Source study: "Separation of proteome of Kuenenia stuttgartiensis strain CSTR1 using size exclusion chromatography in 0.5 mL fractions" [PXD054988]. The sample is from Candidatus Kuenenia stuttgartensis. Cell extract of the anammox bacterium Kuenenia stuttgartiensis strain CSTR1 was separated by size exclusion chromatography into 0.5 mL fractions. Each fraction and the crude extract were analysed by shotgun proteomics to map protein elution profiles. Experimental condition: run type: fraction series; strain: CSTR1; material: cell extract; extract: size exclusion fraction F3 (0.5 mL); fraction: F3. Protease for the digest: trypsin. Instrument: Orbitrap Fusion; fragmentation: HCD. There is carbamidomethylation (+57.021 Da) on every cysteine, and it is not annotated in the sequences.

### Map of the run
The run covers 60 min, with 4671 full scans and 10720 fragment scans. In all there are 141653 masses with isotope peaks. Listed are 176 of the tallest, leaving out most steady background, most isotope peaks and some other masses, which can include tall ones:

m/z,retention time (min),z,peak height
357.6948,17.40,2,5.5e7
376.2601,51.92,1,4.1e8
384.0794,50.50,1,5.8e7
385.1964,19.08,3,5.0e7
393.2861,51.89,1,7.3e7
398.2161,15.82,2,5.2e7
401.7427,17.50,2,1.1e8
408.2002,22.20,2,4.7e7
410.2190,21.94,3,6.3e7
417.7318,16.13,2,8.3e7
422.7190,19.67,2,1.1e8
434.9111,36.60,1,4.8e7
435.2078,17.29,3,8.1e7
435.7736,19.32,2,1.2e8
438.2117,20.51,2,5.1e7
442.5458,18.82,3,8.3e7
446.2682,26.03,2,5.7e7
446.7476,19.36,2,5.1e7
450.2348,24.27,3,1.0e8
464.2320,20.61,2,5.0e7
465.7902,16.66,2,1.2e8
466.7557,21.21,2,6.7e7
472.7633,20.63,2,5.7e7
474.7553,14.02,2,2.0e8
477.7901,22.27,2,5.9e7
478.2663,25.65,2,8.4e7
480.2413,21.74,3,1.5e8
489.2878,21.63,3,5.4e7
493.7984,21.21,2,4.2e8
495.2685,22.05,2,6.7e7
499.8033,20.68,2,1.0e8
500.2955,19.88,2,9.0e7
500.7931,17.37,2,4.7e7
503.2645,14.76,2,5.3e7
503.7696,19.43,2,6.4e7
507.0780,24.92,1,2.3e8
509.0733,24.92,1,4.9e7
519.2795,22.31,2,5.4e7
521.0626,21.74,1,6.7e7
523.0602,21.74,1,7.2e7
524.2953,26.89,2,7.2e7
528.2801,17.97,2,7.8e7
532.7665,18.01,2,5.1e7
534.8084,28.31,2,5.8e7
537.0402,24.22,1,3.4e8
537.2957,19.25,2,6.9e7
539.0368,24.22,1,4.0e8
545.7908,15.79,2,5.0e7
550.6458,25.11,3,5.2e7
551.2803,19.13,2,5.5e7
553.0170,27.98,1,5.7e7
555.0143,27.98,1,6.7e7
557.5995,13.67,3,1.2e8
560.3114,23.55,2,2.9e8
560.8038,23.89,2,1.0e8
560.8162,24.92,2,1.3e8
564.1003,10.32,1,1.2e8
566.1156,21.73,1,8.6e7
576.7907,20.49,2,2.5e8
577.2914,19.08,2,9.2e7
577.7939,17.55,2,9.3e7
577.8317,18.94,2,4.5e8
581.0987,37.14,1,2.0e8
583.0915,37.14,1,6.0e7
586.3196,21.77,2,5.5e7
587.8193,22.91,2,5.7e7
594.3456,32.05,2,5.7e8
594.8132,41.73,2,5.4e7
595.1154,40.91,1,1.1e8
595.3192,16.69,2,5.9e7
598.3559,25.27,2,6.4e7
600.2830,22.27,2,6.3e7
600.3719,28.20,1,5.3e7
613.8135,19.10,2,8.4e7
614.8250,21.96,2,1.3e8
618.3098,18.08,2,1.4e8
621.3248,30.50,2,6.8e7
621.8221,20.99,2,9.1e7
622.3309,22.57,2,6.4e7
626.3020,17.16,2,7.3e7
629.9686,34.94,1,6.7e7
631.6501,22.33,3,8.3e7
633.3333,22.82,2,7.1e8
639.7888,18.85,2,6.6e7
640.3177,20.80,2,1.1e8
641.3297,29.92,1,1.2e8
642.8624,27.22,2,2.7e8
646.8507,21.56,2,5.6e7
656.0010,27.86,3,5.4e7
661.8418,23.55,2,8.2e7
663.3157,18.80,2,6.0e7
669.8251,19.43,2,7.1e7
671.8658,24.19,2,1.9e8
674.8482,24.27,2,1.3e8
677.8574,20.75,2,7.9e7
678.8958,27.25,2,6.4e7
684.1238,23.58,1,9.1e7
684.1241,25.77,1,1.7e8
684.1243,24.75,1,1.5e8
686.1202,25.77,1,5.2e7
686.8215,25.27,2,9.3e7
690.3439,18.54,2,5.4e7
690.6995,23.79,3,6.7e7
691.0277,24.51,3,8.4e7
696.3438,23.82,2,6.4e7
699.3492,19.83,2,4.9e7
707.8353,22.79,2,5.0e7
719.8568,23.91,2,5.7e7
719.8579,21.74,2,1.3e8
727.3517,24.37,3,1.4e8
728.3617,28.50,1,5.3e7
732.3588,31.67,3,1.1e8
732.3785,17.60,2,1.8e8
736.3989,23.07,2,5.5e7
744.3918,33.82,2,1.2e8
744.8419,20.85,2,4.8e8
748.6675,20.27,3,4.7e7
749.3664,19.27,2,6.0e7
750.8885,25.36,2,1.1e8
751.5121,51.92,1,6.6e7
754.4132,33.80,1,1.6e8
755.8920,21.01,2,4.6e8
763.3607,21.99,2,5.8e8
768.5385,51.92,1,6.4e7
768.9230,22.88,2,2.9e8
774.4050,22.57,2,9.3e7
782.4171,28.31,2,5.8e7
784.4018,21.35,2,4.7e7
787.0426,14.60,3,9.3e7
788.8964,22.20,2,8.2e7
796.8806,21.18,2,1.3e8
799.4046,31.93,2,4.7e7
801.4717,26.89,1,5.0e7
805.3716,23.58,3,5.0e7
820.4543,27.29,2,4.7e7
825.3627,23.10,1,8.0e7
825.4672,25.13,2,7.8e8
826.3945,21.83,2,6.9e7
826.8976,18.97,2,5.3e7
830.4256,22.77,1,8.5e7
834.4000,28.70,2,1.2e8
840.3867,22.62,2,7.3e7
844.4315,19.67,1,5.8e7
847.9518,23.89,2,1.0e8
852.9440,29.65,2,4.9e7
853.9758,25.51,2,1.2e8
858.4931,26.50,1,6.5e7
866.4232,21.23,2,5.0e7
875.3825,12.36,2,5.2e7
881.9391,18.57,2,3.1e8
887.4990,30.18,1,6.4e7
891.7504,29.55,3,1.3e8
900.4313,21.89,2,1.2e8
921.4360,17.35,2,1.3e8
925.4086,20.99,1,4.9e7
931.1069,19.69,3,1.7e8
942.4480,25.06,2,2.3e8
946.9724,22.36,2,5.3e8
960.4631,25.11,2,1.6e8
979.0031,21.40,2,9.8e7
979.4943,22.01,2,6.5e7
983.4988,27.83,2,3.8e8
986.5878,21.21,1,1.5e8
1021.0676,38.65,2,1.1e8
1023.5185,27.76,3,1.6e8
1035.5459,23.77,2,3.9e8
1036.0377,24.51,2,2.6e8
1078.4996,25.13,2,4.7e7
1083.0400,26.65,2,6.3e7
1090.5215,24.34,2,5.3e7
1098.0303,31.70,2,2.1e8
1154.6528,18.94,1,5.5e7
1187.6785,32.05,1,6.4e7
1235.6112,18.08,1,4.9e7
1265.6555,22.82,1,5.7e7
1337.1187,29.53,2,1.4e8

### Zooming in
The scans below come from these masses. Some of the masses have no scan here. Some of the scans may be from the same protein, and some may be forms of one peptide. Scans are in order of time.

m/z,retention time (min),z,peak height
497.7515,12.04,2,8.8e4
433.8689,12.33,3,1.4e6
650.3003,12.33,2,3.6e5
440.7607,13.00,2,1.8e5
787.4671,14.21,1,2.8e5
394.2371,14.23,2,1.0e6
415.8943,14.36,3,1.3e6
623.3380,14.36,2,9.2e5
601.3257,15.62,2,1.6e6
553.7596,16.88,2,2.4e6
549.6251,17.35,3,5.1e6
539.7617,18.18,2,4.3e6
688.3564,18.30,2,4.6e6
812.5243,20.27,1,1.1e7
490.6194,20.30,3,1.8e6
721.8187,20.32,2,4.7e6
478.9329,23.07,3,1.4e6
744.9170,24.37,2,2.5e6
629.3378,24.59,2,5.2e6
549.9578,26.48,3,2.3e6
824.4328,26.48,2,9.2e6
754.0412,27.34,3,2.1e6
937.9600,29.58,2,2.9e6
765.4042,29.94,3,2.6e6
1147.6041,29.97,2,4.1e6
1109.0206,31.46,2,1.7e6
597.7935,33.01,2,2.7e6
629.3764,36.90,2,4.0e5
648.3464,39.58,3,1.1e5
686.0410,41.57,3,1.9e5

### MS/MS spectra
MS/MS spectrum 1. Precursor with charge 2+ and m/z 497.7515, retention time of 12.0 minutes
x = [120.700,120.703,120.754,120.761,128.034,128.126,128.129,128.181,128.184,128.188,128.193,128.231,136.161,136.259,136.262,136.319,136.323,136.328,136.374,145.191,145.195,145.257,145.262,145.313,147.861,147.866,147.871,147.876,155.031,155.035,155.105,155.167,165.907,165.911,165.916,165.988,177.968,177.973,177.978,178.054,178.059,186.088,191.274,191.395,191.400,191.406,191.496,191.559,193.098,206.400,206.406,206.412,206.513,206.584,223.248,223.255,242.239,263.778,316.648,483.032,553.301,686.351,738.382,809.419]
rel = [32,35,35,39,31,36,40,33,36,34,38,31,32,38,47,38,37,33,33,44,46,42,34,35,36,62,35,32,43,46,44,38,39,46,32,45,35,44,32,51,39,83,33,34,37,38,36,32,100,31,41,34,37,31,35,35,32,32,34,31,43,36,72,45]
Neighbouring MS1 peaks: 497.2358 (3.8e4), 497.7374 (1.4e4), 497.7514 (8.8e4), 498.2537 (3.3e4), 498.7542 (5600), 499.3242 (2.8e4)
Assignment: ANAGQYAATK (possible)
Source protein: Putative short chain oxidoreductase or oxoacyl carrier reductase (fabG, Q1Q6Z7, Kuenenia stuttgartiensis), if the peptide is right
Peaks accounted for: y5 553.301, y7 738.382, y8 809.419, b2 186.088

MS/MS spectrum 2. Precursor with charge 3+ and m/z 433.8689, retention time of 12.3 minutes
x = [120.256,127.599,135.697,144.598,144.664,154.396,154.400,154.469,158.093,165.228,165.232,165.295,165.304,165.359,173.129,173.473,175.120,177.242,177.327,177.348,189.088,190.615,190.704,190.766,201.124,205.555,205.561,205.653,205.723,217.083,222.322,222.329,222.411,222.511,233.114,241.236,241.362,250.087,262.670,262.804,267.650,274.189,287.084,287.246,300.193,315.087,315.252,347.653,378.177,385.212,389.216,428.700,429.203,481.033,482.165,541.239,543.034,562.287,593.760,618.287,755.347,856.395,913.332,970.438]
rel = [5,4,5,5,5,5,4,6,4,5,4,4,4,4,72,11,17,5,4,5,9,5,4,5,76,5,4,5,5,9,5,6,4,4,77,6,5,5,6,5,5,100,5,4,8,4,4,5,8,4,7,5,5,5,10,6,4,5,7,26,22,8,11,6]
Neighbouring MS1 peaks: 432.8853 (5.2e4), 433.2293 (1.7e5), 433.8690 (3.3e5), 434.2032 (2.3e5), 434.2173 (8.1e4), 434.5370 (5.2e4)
Assignment: LSENTHNDDVR (confident)
Source protein: Putative membrane protein (KsCSTR_02660, Q1PY56, Kuenenia stuttgartiensis)
Peaks accounted for: y1 175.120, y2 274.189, y3 389.216, y5 618.287, y6 755.347, y6++ 378.177, y7 856.395, y7++ 428.700, y8 970.438, y10++ 593.760, b2 201.124, y1-NH3 158.093, y9-H2O++ 541.239, a2 173.129, int(SE-CO) 189.088, int(SE) 217.083, int(HNDD) 482.165

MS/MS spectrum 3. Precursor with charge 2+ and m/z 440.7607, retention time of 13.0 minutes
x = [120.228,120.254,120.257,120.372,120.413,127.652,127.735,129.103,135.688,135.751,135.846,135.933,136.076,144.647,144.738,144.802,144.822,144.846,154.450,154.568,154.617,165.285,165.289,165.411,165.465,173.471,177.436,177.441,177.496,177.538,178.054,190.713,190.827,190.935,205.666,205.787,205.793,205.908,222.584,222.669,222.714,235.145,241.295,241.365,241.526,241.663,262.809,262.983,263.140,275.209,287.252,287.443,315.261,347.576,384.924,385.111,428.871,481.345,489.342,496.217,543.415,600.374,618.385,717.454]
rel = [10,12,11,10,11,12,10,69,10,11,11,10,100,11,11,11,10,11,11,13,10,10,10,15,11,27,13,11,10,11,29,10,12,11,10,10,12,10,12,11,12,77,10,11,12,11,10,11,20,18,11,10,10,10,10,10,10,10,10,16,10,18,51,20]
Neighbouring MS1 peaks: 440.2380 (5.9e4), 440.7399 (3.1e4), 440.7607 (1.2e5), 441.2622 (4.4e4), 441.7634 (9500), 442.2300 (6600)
Assignment: YVETIKK (likely)
Source protein: Glutamyl-tRNA reductase (hemA, Q1Q0K1, Kuenenia stuttgartiensis), if the peptide is right
Peaks accounted for: y2 275.209, y4 489.342, y5 618.385, y6 717.454, b2 263.140, y1-H2O 129.103, y5-H2O 600.374, a2 235.145, Y immonium 136.076

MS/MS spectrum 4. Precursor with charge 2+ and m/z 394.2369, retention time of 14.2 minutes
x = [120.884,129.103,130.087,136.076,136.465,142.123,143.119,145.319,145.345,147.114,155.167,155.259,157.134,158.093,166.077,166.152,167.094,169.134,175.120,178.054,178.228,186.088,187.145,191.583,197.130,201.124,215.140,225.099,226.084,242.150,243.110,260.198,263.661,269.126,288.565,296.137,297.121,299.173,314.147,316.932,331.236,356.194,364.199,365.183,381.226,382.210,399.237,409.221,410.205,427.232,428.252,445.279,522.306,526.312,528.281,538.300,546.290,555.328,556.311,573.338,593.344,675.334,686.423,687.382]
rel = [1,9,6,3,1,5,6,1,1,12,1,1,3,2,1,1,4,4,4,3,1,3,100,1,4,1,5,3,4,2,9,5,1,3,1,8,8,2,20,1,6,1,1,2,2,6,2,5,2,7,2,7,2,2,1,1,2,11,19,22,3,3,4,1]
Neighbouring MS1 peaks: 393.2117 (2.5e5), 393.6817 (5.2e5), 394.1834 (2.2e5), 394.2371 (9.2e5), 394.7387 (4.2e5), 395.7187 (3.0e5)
Assignment: TIQNAIK (confident)
Source protein: Phosphate acyltransferase (plsX, Q1PYH2, Kuenenia stuttgartiensis)
Peaks accounted for: y1 147.114, y2 260.198, y3 331.236, y4 445.279, y5 573.338, y6 686.423, b2 215.140, b5 528.281, y1-H2O 129.103, y1-NH3 130.087, y4-NH3 428.252, y5-NH3 556.311, b2-H2O 197.130, a2 187.145, int(NA-CO) 158.093, int(NA) 186.088, int(IQ) 242.150, int(QN) 243.110, int(NAI) 299.173, int(QNA) 314.147, int(IQN) 356.194, int(IQNA) 427.232

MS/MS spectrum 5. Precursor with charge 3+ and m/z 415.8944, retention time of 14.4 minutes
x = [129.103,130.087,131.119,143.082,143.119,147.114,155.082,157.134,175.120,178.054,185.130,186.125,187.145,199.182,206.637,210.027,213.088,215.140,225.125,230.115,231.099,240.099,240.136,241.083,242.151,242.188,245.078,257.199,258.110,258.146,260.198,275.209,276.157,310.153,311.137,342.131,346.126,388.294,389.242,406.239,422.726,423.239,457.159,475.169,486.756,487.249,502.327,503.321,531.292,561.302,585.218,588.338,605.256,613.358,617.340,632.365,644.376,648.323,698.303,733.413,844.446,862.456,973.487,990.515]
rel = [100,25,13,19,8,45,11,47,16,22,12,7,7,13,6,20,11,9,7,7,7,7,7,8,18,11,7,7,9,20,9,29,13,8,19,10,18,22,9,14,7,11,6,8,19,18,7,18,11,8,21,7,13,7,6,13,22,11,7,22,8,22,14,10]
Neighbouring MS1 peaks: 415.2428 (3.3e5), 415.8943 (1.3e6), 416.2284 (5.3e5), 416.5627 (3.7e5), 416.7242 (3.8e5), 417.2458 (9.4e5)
Assignment: AAIQETEDIKK (confident)
Source protein: DUF433 domain-containing protein (KsCSTR_48920, A0A6G7GYC6, Kuenenia stuttgartiensis)
Peaks accounted for: y1 147.114, y2 275.209, y3 388.294, y4 503.321, y5 632.365, y6 733.413, y7 862.456, y8 990.515, b2 143.082, y1-H2O 129.103, y1-NH3 130.087, y2-H2O 257.199, y7-H2O 844.446, y7-H2O++ 422.726, y8-NH3 973.487, y8-H2O++ 486.756, y8-NH3++ 487.249, int(TED) 346.126, int(ETED) 475.169

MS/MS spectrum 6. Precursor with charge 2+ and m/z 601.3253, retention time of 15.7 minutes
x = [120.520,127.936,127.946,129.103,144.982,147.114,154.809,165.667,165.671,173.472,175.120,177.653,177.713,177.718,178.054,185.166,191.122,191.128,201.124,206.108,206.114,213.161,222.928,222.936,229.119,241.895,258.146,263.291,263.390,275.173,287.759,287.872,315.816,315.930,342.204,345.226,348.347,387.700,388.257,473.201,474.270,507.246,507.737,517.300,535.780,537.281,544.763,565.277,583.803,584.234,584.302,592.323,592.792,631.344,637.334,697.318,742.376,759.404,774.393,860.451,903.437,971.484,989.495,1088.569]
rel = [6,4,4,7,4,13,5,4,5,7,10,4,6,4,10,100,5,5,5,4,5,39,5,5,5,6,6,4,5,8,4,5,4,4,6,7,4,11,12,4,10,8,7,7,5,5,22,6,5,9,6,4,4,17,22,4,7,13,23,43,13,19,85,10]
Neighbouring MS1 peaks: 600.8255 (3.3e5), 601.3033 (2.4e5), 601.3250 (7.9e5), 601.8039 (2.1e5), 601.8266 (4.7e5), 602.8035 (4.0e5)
Assignment: LVETQNELQK (confident)
Source protein: Protein translocase subunit SecE (secE, Q1Q134, Kuenenia stuttgartiensis)
Peaks accounted for: y1 147.114, y2 275.173, y3 388.257, y4 517.300, y5 631.344, y6 759.404, y7 860.451, y8 989.495, y9 1088.569, b2 213.161, b3 342.204, y1-H2O 129.103, y2-NH3 258.146, y6-NH3 742.376, y8-H2O 971.484, y9-H2O++ 535.780, a2 185.166, precursor-H2O++ 592.323, int(VE-CO) 201.124, int(VE) 229.119, int(ETQN) 473.201

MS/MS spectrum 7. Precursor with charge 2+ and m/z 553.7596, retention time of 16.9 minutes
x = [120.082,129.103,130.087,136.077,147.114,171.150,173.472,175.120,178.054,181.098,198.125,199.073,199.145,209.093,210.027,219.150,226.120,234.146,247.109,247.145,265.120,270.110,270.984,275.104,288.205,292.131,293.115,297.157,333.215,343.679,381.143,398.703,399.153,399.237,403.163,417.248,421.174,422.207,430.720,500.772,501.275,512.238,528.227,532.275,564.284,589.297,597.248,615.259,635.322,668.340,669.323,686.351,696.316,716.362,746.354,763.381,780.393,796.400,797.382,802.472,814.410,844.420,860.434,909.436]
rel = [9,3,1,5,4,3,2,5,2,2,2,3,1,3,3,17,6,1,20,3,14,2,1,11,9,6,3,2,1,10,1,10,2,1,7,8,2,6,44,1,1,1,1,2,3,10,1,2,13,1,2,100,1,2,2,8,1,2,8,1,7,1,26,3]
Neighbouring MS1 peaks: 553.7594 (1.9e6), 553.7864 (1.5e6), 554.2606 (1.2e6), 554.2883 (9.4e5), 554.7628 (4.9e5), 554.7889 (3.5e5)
Assignment: EYQPGDEIR (confident)
Source protein: DUF58 domain-containing protein (KsCSTR_19150, Q1Q2F0, Kuenenia stuttgartiensis)
Peaks accounted for: y1 175.120, y2 288.205, y3 417.248, y4 532.275, y5 589.297, y6 686.351, y6++ 343.679, y7 814.410, b2 293.115, b3 421.174, y3-H2O 399.237, y6-H2O 668.340, y6-NH3 669.323, y7-H2O 796.400, y7-NH3 797.382, y7-H2O++ 398.703, b2-H2O 275.104, b3-H2O 403.163, a2 265.120, int(QP-CO) 198.125, int(QP) 226.120, int(PGD) 270.110, int(YQ) 292.131, int(PGDE) 399.153, int(PGDEI) 512.238, Y immonium 136.077

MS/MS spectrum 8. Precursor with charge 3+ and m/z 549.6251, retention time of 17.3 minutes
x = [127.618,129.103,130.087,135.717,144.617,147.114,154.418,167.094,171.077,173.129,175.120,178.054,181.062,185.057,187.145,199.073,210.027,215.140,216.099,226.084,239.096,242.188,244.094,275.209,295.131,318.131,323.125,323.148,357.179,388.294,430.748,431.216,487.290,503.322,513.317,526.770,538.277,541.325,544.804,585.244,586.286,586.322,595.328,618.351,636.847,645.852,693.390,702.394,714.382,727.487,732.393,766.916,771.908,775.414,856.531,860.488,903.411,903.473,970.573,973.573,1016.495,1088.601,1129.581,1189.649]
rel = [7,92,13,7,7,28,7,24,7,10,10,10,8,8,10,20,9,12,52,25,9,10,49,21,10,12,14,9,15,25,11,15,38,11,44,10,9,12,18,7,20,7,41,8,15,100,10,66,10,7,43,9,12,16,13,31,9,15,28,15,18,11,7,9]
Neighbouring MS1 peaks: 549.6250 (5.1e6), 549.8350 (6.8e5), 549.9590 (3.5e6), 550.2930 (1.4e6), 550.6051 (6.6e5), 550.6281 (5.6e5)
Assignment: NELTTDIKNDDIKK (confident)
Source protein: Putative membrane protein (KsCSTR_02660, Q1PY56, Kuenenia stuttgartiensis)
Peaks accounted for: y1 147.114, y2 275.209, y3 388.294, y4 503.322, y5 618.351, y6 732.393, y7 860.488, y7++ 430.748, y8 973.573, y8++ 487.290, y9 1088.601, y9++ 544.804, y10 1189.649, y10++ 595.328, y11++ 645.852, y12++ 702.394, y13++ 766.916, b2 244.094, b3 357.179, y1-H2O 129.103, y1-NH3 130.087, y6-H2O 714.382, y10-H2O++ 586.322, y11-H2O++ 636.847, y12-H2O++ 693.390, b2-H2O 226.084, a2 216.099, int(LT-CO) 187.145, int(LT) 215.140, int(IK) 242.188, int(TTD) 318.131, int(LTTD) 431.216

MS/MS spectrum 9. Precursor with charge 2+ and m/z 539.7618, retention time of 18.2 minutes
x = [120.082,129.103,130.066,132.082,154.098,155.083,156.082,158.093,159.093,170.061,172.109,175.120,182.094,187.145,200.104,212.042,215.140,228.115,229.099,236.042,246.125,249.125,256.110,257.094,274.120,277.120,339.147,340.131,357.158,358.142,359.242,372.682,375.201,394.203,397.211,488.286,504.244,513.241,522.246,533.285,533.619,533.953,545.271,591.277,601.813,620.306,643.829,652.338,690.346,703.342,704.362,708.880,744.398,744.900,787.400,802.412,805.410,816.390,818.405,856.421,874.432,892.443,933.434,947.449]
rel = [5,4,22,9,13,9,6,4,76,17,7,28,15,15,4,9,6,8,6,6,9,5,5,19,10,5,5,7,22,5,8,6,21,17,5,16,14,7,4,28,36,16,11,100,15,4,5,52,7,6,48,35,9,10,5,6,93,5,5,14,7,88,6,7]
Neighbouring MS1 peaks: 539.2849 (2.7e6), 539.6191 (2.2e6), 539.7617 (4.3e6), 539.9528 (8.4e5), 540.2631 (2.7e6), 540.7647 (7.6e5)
Assignment: FEVAENDVR (unlikely)
Source protein: 2',3'-cyclic-nucleotide 2'-phosphodiesterase (ymdB, Q1PV34, Kuenenia stuttgartiensis), if the peptide is right
Peaks accounted for: y1 175.120, y6 703.342, y7 802.412, b2 277.120, y1-NH3 158.093, a2 249.125, F immonium 120.082

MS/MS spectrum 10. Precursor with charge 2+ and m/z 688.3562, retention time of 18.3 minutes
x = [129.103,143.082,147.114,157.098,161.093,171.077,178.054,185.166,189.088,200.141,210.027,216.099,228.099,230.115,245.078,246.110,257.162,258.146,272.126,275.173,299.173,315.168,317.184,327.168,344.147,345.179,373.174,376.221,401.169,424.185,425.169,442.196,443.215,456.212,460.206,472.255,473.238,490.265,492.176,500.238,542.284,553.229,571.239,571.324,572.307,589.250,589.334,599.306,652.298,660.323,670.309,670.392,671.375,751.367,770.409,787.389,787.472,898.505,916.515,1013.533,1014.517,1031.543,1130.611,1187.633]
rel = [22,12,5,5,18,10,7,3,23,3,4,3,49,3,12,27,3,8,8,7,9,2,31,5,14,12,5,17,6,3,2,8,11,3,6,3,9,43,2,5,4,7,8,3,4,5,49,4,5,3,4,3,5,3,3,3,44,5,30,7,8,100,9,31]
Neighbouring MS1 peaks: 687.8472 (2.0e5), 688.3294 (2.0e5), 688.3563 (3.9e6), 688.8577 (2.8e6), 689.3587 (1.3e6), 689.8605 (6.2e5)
Assignment: STGVDEVVVNTQK (confident)
Source protein: DUF58 domain-containing protein (KsCSTR_19150, Q1Q2F0, Kuenenia stuttgartiensis)
Peaks accounted for: y1 147.114, y2 275.173, y3 376.221, y4 490.265, y5 589.334, y7 787.472, y8 916.515, y9 1031.543, y10 1130.611, y11 1187.633, b2 189.088, b3 246.110, b4 345.179, b5 460.206, b6 589.250, b8 787.389, y1-H2O 129.103, y2-H2O 257.162, y2-NH3 258.146, y4-H2O 472.255, y4-NH3 473.238, y5-H2O 571.324, y5-NH3 572.307, y6-H2O 670.392, y6-NH3 671.375, y8-H2O 898.505, y9-H2O 1013.533, y9-NH3 1014.517, b2-H2O 171.077, b3-H2O 228.099, b4-H2O 327.168, b5-H2O 442.196, b6-H2O 571.239, b7-H2O 670.309, a2 161.093, a4 317.184, int(GV) 157.098, int(NT) 216.099, int(TQ) 230.115, int(DE) 245.078, int(GVD) 272.126, int(VNT) 315.168, int(VDE) 344.147, int(TGVD) 373.174, int(GVDE) 401.169, int(VDEV) 443.215

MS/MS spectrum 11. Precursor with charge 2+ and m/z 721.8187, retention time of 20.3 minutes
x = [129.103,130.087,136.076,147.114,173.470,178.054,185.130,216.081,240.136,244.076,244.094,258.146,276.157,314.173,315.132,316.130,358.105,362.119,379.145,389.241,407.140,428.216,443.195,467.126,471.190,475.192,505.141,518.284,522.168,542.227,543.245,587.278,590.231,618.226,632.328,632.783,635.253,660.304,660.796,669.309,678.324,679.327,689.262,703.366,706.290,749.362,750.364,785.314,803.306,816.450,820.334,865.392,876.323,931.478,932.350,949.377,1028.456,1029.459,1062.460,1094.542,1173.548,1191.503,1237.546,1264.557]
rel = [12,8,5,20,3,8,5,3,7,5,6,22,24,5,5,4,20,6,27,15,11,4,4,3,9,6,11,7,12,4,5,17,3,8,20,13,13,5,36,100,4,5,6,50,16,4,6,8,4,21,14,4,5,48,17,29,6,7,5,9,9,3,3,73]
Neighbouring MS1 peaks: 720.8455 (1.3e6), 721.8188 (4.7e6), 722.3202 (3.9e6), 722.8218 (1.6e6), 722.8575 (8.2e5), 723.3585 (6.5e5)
Assignment: not identified

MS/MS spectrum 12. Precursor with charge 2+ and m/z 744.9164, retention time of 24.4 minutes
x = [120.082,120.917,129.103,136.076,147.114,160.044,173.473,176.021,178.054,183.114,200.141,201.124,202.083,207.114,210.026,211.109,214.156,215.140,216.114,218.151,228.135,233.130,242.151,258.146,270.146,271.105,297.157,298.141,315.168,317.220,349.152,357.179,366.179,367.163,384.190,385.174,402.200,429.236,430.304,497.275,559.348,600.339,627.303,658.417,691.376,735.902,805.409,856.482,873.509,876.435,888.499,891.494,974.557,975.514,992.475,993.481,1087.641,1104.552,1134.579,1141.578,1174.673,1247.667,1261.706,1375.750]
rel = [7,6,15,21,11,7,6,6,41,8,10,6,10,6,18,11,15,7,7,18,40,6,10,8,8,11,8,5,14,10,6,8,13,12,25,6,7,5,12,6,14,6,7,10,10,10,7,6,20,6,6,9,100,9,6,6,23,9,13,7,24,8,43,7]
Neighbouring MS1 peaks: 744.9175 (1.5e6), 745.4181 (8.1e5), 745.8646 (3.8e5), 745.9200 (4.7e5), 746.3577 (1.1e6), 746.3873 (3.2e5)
Assignment: INSSITQSVELVAK (confident)
Source protein: Phosphate acyltransferase (plsX, Q1PYH2, Kuenenia stuttgartiensis)
Peaks accounted for: y1 147.114, y2 218.151, y3 317.220, y4 430.304, y5 559.348, y6 658.417, y8 873.509, y9 974.557, y10 1087.641, y11 1174.673, y12 1261.706, y13 1375.750, b2 228.135, b3 315.168, b4 402.200, y1-H2O 129.103, y2-NH3 201.124, y8-NH3 856.482, b2-NH3 211.109, b3-H2O 297.157, b3-NH3 298.141, b4-H2O 384.190, b4-NH3 385.174, b5-H2O 497.275, a2 200.141, int(NS) 202.083, int(IT) 215.140, int(SVEL) 429.236

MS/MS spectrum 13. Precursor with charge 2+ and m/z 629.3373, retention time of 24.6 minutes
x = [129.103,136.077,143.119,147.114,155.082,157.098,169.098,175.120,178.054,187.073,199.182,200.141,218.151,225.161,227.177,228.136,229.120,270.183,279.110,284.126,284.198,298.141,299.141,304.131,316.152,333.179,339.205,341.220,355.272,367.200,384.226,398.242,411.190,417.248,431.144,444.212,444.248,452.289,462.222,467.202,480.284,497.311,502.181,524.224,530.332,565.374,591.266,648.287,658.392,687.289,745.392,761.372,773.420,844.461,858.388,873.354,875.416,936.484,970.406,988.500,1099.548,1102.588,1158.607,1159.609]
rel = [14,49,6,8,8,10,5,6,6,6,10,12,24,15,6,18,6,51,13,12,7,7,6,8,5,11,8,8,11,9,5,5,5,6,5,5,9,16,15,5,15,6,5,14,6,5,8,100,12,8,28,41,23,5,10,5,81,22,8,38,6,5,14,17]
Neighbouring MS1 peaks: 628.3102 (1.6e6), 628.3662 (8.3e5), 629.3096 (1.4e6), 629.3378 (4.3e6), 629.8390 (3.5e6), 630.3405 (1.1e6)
Assignment: VGLLNIGEEDAK (confident)
Source protein: Phosphate acyltransferase (plsX, Q1PYH2, Kuenenia stuttgartiensis)
Peaks accounted for: y1 147.114, y2 218.151, y3 333.179, y4 462.222, y5 591.266, y6 648.287, y7 761.372, y8 875.416, y9 988.500, y11 1158.607, b2 157.098, b3 270.183, b5 497.311, y2-H2O 200.141, y3-NH3 316.152, y4-H2O 444.212, y8-NH3 858.388, b5-NH3 480.284, a2 129.103, int(GE) 187.073, int(LL-CO) 199.182, int(LL) 227.177, int(LN) 228.136, int(GLL) 284.198, int(LLN) 341.220, int(GLLN) 398.242, int(GEED) 431.144, y11 iso1 1159.609

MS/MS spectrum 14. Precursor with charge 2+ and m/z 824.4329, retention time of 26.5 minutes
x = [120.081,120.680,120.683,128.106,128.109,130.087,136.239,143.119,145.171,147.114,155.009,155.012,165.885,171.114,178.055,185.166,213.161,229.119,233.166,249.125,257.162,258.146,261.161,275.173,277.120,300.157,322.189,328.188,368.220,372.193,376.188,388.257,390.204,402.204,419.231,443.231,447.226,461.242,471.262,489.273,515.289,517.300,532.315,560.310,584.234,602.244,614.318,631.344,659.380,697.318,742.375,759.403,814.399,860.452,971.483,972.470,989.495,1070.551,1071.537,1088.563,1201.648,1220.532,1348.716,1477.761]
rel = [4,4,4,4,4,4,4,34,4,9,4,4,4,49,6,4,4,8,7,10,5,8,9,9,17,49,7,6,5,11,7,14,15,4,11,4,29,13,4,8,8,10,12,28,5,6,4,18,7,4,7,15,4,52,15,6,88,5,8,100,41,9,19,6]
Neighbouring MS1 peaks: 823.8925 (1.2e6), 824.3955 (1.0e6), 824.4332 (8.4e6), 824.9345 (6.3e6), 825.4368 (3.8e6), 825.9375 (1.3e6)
Compared with scan 6, the neutral mass is about 446.22 Da heavier. The peaks in common include scan 6's y2, y3, y4, y5, y6, y7, y8 and y9. Moved by the same mass: that scan's b2 to 659.380 (b6 here).
Assignment: AVEFLVETQNELQK (confident)
Source protein: Protein translocase subunit SecE (secE, Q1Q134, Kuenenia stuttgartiensis)
Peaks accounted for: y1 147.114, y2 275.173, y3 388.257, y4 517.300, y5 631.344, y6 759.403, y7 860.452, y8 989.495, y9 1088.563, y10 1201.648, y11 1348.716, y12 1477.761, b2 171.114, b3 300.157, b4 447.226, b5 560.310, b6 659.380, y1-NH3 130.087, y2-H2O 257.162, y2-NH3 258.146, y5-NH3 614.318, y6-NH3 742.375, y8-H2O 971.483, y8-NH3 972.470, y9-H2O 1070.551, y9-NH3 1071.537, a2 143.119, a4 419.231, a5 532.315, int(LV-CO) 185.166, int(LV) 213.161, int(VE) 229.119, int(FL-CO) 233.166, int(EF-CO) 249.125, int(FL) 261.161, int(EF) 277.120, int(EFL-H2O) 372.193, int(VEF) 376.188, int(EFL) 390.204, int(VEFL) 489.273, F immonium 120.081

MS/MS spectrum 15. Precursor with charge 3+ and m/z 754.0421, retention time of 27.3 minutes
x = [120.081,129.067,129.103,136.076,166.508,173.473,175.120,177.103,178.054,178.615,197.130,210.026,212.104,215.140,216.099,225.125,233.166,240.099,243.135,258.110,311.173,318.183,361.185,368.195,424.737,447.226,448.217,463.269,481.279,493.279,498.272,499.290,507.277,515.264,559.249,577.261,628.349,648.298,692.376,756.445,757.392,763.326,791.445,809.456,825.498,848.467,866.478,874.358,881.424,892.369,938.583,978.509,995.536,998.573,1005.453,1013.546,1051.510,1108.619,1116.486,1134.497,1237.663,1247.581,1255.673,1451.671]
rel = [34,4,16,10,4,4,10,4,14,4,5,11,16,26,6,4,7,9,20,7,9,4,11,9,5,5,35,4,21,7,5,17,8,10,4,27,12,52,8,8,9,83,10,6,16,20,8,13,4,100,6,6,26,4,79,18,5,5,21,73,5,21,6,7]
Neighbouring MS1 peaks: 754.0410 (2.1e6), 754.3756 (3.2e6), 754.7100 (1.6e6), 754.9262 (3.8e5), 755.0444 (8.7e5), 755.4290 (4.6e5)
Assignment: EQKLPNVGFIELEDAESGER (confident)
Source protein: DUF58 domain-containing protein (KsCSTR_19150, Q1Q2F0, Kuenenia stuttgartiensis)
Peaks accounted for: y1 175.120, y3 361.185, y4 448.217, y5 577.261, y6 648.298, y7 763.326, y8 892.369, y9 1005.453, y10 1134.497, y11 1247.581, y13 1451.671, y16++ 881.424, b2 258.110, b4 499.290, b7 809.456, b8 866.478, b9 1013.546, b9++ 507.277, b11 1255.673, y4-NH3++ 216.099, y5-H2O 559.249, y8-H2O 874.358, y10-H2O 1116.486, b2-H2O 240.099, b3-H2O 368.195, b4-H2O 481.279, b6-H2O 692.376, b7-H2O 791.445, b8-H2O 848.467, b8-H2O++ 424.737, b9-H2O 995.536, b9-H2O++ 498.272, b10-H2O 1108.619, b11-H2O 1237.663, int(PN) 212.104, int(IE-CO) 215.140, int(IE-H2O) 225.125, int(IE) 243.135, int(PNV) 311.173, int(GFI) 318.183, int(GFIE) 447.226, int(PNVGF) 515.264, int(PNVGFI) 628.349, F immonium 120.081

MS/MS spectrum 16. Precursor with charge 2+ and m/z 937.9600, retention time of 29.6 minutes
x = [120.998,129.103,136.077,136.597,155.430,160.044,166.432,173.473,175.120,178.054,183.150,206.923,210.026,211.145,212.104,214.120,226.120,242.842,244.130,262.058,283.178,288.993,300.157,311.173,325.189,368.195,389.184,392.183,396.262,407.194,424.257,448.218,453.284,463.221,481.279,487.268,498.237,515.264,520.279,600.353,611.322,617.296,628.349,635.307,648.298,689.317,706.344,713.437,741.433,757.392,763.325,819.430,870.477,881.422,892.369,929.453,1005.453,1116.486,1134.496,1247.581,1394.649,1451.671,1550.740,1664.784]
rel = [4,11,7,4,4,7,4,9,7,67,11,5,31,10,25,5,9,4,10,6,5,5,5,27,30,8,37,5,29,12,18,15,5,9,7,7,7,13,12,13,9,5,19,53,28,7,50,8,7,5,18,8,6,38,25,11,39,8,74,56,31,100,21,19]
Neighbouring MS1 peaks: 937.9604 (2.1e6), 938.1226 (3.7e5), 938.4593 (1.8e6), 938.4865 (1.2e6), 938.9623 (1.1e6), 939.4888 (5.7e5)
Compared with scan 15, this peptide measures about 385.20 Da lighter. Recurring here: scan 15's y6, y7, y8, y9, y10, y11, y13 and y16++. Shifted by that mass: scan 15's b7 to 424.257 (b4 here), b8 to 481.279 (b5 here), b9 to 628.349 (b6 here), b11 to 870.477 (b8 here).
Assignment: LPNVGFIELEDAESGER (confident)
Source protein: DUF58 domain-containing protein (KsCSTR_19150, Q1Q2F0, Kuenenia stuttgartiensis)
Peaks accounted for: y1 175.120, y4 448.218, y6 648.298, y7 763.325, y8 892.369, y9 1005.453, y10 1134.496, y11 1247.581, y12 1394.649, y13 1451.671, y14 1550.740, y15 1664.784, y16++ 881.422, b2 211.145, b3 325.189, b4 424.257, b5 481.279, b6 628.349, b7 741.433, b8 870.477, y10-H2O 1116.486, y12-NH3++ 689.317, b6-NH3 611.322, a2 183.150, a4 396.262, a5 453.284, a6 600.353, a7 713.437, precursor-NH3++ 929.453, int(PN) 212.104, int(NV) 214.120, int(PNV) 311.173, int(PNVG) 368.195, int(PNVGF) 515.264

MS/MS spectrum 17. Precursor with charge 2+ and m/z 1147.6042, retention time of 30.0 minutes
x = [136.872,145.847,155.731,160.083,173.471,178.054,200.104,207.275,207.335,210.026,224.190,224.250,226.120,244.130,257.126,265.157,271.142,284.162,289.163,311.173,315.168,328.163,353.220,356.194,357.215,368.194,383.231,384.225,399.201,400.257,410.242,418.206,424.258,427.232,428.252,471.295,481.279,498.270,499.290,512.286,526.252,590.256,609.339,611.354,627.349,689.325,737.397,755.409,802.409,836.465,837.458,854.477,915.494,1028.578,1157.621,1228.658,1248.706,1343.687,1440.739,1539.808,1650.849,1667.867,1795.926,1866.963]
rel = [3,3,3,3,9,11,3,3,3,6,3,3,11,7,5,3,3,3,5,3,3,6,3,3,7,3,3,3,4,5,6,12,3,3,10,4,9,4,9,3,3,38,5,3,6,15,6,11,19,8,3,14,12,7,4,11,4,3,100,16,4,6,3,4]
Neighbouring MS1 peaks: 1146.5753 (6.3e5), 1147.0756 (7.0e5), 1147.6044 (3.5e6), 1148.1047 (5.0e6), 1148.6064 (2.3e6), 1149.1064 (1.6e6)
Assignment: GSVLAAQQVPDAEIILVGDENR (confident)
Source protein: Phosphate acyltransferase (plsX, Q1PYH2, Kuenenia stuttgartiensis)
Peaks accounted for: y2 289.163, y3 418.206, y5 590.256, y6 689.325, y7 802.409, y8 915.494, y9 1028.578, y10 1157.621, y11 1228.658, y12 1343.687, y13 1440.739, y14 1539.808, y15 1667.867, y16 1795.926, y17 1866.963, b3 244.130, b4 357.215, b5 428.252, b6 499.290, b7 627.349, b8 755.409, b9 854.477, y15-NH3 1650.849, b3-H2O 226.120, b5-H2O 410.242, b6-H2O 481.279, b7-H2O 609.339, b8-H2O 737.397, b9-H2O 836.465, b9-NH3 837.458, a5 400.257, a6 471.295, int(AQ) 200.104, int(QQ) 257.126, int(AAQ) 271.142, int(AQQ) 328.163, int(QQV) 356.194, int(LAAQ) 384.225, int(AAQQ) 399.201, int(AQQV) 427.232, int(PDAEI) 526.252

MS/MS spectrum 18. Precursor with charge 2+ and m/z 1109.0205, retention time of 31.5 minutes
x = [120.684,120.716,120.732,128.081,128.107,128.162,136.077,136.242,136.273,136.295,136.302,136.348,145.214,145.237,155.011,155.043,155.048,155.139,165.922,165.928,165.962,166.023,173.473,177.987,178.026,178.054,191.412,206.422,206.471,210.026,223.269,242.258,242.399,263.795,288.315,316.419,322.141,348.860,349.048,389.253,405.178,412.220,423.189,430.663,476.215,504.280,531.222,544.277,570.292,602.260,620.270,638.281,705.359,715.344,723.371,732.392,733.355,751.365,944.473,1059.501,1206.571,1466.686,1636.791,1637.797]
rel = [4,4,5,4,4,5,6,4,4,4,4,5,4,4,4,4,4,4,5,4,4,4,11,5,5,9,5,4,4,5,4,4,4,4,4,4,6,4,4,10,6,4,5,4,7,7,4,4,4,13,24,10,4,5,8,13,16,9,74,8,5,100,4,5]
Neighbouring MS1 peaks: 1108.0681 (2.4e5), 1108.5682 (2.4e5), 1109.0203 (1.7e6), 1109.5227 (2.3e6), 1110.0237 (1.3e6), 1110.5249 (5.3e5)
Assignment: TGYTASGIPYFDPDVEDLTR (confident)
Source protein: Similar to glycosyl transferase family 1 (kustb0129, Q1PUG9, Kuenenia stuttgartiensis)
Peaks accounted for: y3 389.253, y4 504.280, y6 732.392, y8 944.473, y9 1059.501, y10 1206.571, y12 1466.686, y14 1636.791, b3 322.141, b4 423.189, b7 638.281, b8 751.365, b4-H2O 405.178, b5-H2O 476.215, b7-H2O 620.270, b8-H2O 733.355, a8 723.371, Y immonium 136.077, y14 iso1 1637.797

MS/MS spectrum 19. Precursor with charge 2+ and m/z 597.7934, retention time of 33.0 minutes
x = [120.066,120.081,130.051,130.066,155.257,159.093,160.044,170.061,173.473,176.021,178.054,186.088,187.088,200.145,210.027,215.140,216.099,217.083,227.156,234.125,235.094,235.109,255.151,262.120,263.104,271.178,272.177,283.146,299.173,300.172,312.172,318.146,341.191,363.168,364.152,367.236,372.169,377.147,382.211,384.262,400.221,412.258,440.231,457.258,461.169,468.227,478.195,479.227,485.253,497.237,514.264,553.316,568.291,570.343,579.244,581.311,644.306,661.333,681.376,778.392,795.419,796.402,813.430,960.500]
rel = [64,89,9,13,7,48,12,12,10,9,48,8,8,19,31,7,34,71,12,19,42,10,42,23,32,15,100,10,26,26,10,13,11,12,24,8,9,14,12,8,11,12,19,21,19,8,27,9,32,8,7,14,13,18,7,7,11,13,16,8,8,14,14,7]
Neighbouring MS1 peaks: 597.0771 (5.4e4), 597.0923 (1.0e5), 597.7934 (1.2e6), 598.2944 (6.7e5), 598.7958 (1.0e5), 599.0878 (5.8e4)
Assignment: unknown

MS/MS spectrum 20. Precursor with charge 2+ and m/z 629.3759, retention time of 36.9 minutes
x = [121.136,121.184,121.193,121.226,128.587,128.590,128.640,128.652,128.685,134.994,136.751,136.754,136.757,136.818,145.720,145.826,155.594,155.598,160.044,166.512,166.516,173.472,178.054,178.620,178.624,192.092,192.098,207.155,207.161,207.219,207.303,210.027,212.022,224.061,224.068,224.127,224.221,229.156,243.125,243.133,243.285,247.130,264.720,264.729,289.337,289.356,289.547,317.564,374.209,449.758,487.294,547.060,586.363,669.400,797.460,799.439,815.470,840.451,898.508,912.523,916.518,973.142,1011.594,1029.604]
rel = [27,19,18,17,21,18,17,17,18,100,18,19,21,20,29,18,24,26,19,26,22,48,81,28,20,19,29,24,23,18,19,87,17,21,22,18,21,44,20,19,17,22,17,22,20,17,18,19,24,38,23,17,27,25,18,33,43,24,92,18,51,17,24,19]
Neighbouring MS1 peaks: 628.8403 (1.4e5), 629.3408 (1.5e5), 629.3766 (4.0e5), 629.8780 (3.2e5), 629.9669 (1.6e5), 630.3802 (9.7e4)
Assignment: VPYLLTQTLLP (likely)
Source protein: Putative short chain oxidoreductase or oxoacyl carrier reductase (fabG, Q1Q6Z7, Kuenenia stuttgartiensis), if the peptide is right
Peaks accounted for: y2 229.156, b5 586.363, b7 815.470, b8 916.518, b9 1029.604, b6-H2O 669.400, b7-H2O 797.460, b8-H2O 898.508, b9-H2O 1011.594

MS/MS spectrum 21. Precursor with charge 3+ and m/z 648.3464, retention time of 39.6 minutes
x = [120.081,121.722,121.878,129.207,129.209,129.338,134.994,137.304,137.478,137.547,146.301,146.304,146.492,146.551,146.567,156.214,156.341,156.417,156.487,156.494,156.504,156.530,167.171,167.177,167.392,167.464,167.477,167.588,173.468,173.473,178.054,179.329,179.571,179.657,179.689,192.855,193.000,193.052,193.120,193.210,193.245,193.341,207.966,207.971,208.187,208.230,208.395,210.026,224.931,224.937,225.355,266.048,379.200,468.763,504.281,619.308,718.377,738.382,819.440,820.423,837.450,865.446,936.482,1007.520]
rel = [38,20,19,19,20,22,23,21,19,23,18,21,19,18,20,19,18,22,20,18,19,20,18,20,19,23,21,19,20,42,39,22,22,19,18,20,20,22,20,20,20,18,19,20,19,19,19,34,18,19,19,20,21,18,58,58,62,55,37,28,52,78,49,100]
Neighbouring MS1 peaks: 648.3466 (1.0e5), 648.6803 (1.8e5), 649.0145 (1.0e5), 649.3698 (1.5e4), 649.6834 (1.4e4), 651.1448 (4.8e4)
Assignment: QPVAVENVVAAFVDSIER (probable)
Source protein: Putative dehydratase OleE (oleE, Q1PXS0, Kuenenia stuttgartiensis)
Peaks accounted for: y4 504.281, y5 619.308, y6 718.377, y7 865.446, y8 936.482, y9 1007.520, b7 738.382, b8 837.450, b4-NH3 379.200, b8-H2O 819.440, b8-NH3 820.423, F immonium 120.081

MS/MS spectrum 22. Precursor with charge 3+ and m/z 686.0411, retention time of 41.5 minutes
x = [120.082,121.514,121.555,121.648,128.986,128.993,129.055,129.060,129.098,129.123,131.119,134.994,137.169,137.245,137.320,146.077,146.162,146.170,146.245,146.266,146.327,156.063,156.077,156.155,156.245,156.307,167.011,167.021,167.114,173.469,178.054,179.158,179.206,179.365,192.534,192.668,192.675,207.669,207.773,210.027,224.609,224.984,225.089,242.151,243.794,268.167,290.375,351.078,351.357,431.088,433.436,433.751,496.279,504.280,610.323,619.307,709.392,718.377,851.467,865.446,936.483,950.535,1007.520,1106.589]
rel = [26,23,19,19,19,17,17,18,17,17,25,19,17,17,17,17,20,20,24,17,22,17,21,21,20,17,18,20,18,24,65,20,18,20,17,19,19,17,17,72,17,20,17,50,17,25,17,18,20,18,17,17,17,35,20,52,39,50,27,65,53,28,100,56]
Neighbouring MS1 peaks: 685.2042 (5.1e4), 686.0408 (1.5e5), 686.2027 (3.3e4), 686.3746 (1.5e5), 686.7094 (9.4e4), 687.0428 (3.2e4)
Against scan 21, the neutral mass is about 113.08 Da heavier. The peaks in common include that scan's y4, y5, y6, y7, y8 and y9. Shifted by that mass: scan 21's b7 to 851.467 (b8 here), b8 to 950.535 (b9 here).
Assignment: LQPVAVENVVAAFVDSIER (confident)
Source protein: Putative dehydratase OleE (oleE, Q1PXS0, Kuenenia stuttgartiensis)
Peaks accounted for: y4 504.280, y5 619.307, y6 718.377, y7 865.446, y8 936.483, y9 1007.520, y10 1106.589, b2 242.151, b8 851.467, b9 950.535, int(PVA) 268.167, int(PVAVE) 496.279, int(PVAVEN) 610.323, F immonium 120.082

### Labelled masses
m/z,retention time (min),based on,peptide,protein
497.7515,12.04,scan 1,ANAGQYAATK (only a guess),"fabG, if the peptide is right"
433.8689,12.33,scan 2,LSENTHNDDVR,Putative membrane protein (Q1PY56)
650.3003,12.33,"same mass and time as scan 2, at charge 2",LSENTHNDDVR,Putative membrane protein (Q1PY56)
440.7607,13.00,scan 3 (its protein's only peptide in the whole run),YVETIKK (uncertain),"hemA, if the peptide is right (rests on one peptide)"
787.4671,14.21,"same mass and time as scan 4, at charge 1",TIQNAIK,plsX
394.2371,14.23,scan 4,TIQNAIK,plsX
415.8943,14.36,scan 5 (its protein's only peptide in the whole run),AAIQETEDIKK,DUF433 domain-containing protein (A0A6G7GYC6) (rests on one peptide)
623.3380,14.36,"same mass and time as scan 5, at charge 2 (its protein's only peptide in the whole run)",AAIQETEDIKK,DUF433 domain-containing protein (A0A6G7GYC6) (rests on one peptide)
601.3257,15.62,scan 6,LVETQNELQK,secE
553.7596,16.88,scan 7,EYQPGDEIR,DUF58 domain-containing protein (Q1Q2F0)
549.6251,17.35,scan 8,NELTTDIKNDDIKK,Putative membrane protein (Q1PY56)
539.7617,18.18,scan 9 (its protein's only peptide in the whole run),FEVAENDVR (only a guess),"ymdB, if the peptide is right (rests on one peptide)"
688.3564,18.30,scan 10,STGVDEVVVNTQK,DUF58 domain-containing protein (Q1Q2F0)
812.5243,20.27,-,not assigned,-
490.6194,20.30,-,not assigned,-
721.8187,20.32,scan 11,not assigned,-
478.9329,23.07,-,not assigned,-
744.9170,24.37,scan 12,INSSITQSVELVAK,plsX
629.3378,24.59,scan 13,VGLLNIGEEDAK,plsX
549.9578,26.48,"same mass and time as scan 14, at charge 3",AVEFLVETQNELQK,secE
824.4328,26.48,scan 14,AVEFLVETQNELQK,secE
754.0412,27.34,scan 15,EQKLPNVGFIELEDAESGER,DUF58 domain-containing protein (Q1Q2F0)
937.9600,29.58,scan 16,LPNVGFIELEDAESGER,DUF58 domain-containing protein (Q1Q2F0)
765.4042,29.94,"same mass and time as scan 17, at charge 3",GSVLAAQQVPDAEIILVGDENR,plsX
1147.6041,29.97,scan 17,GSVLAAQQVPDAEIILVGDENR,plsX
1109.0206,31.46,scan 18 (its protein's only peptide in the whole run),TGYTASGIPYFDPDVEDLTR,Similar to glycosyl transferase family 1 (Q1PUG9) (rests on one peptide)
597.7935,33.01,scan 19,not assigned,-
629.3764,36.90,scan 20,VPYLLTQTLLP (uncertain),"fabG, if the peptide is right"
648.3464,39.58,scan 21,QPVAVENVVAAFVDSIER,oleE
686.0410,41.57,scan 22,LQPVAVENVVAAFVDSIER,oleE

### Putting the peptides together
- Scans 2 and 8: 2 peptides of Putative membrane protein (KsCSTR_02660, Q1PY56, Kuenenia stuttgartiensis). These scans cover residues 371-395 of its 401 residues.
- Scans 4, 12, 13 and 17: 4 peptides of Phosphate acyltransferase (plsX, Q1PYH2, Kuenenia stuttgartiensis). These scans cover residues 20-41, 79-92, 175-186 and 303-309 of its 338 residues.
- Scans 6 and 14: 2 peptides of Protein translocase subunit SecE (secE, Q1Q134, Kuenenia stuttgartiensis). These scans cover residues 96-109 of its 153 residues.
- Scans 7, 10, 15 and 16: 4 peptides of DUF58 domain-containing protein (KsCSTR_19150, Q1Q2F0, Kuenenia stuttgartiensis). These scans cover residues 45-53, 214-233 and 264-276 of its 293 residues.
- Scans 21 and 22: 2 peptides of Putative dehydratase OleE (oleE, Q1PXS0, Kuenenia stuttgartiensis). These scans cover residues 182-200 of its 297 residues.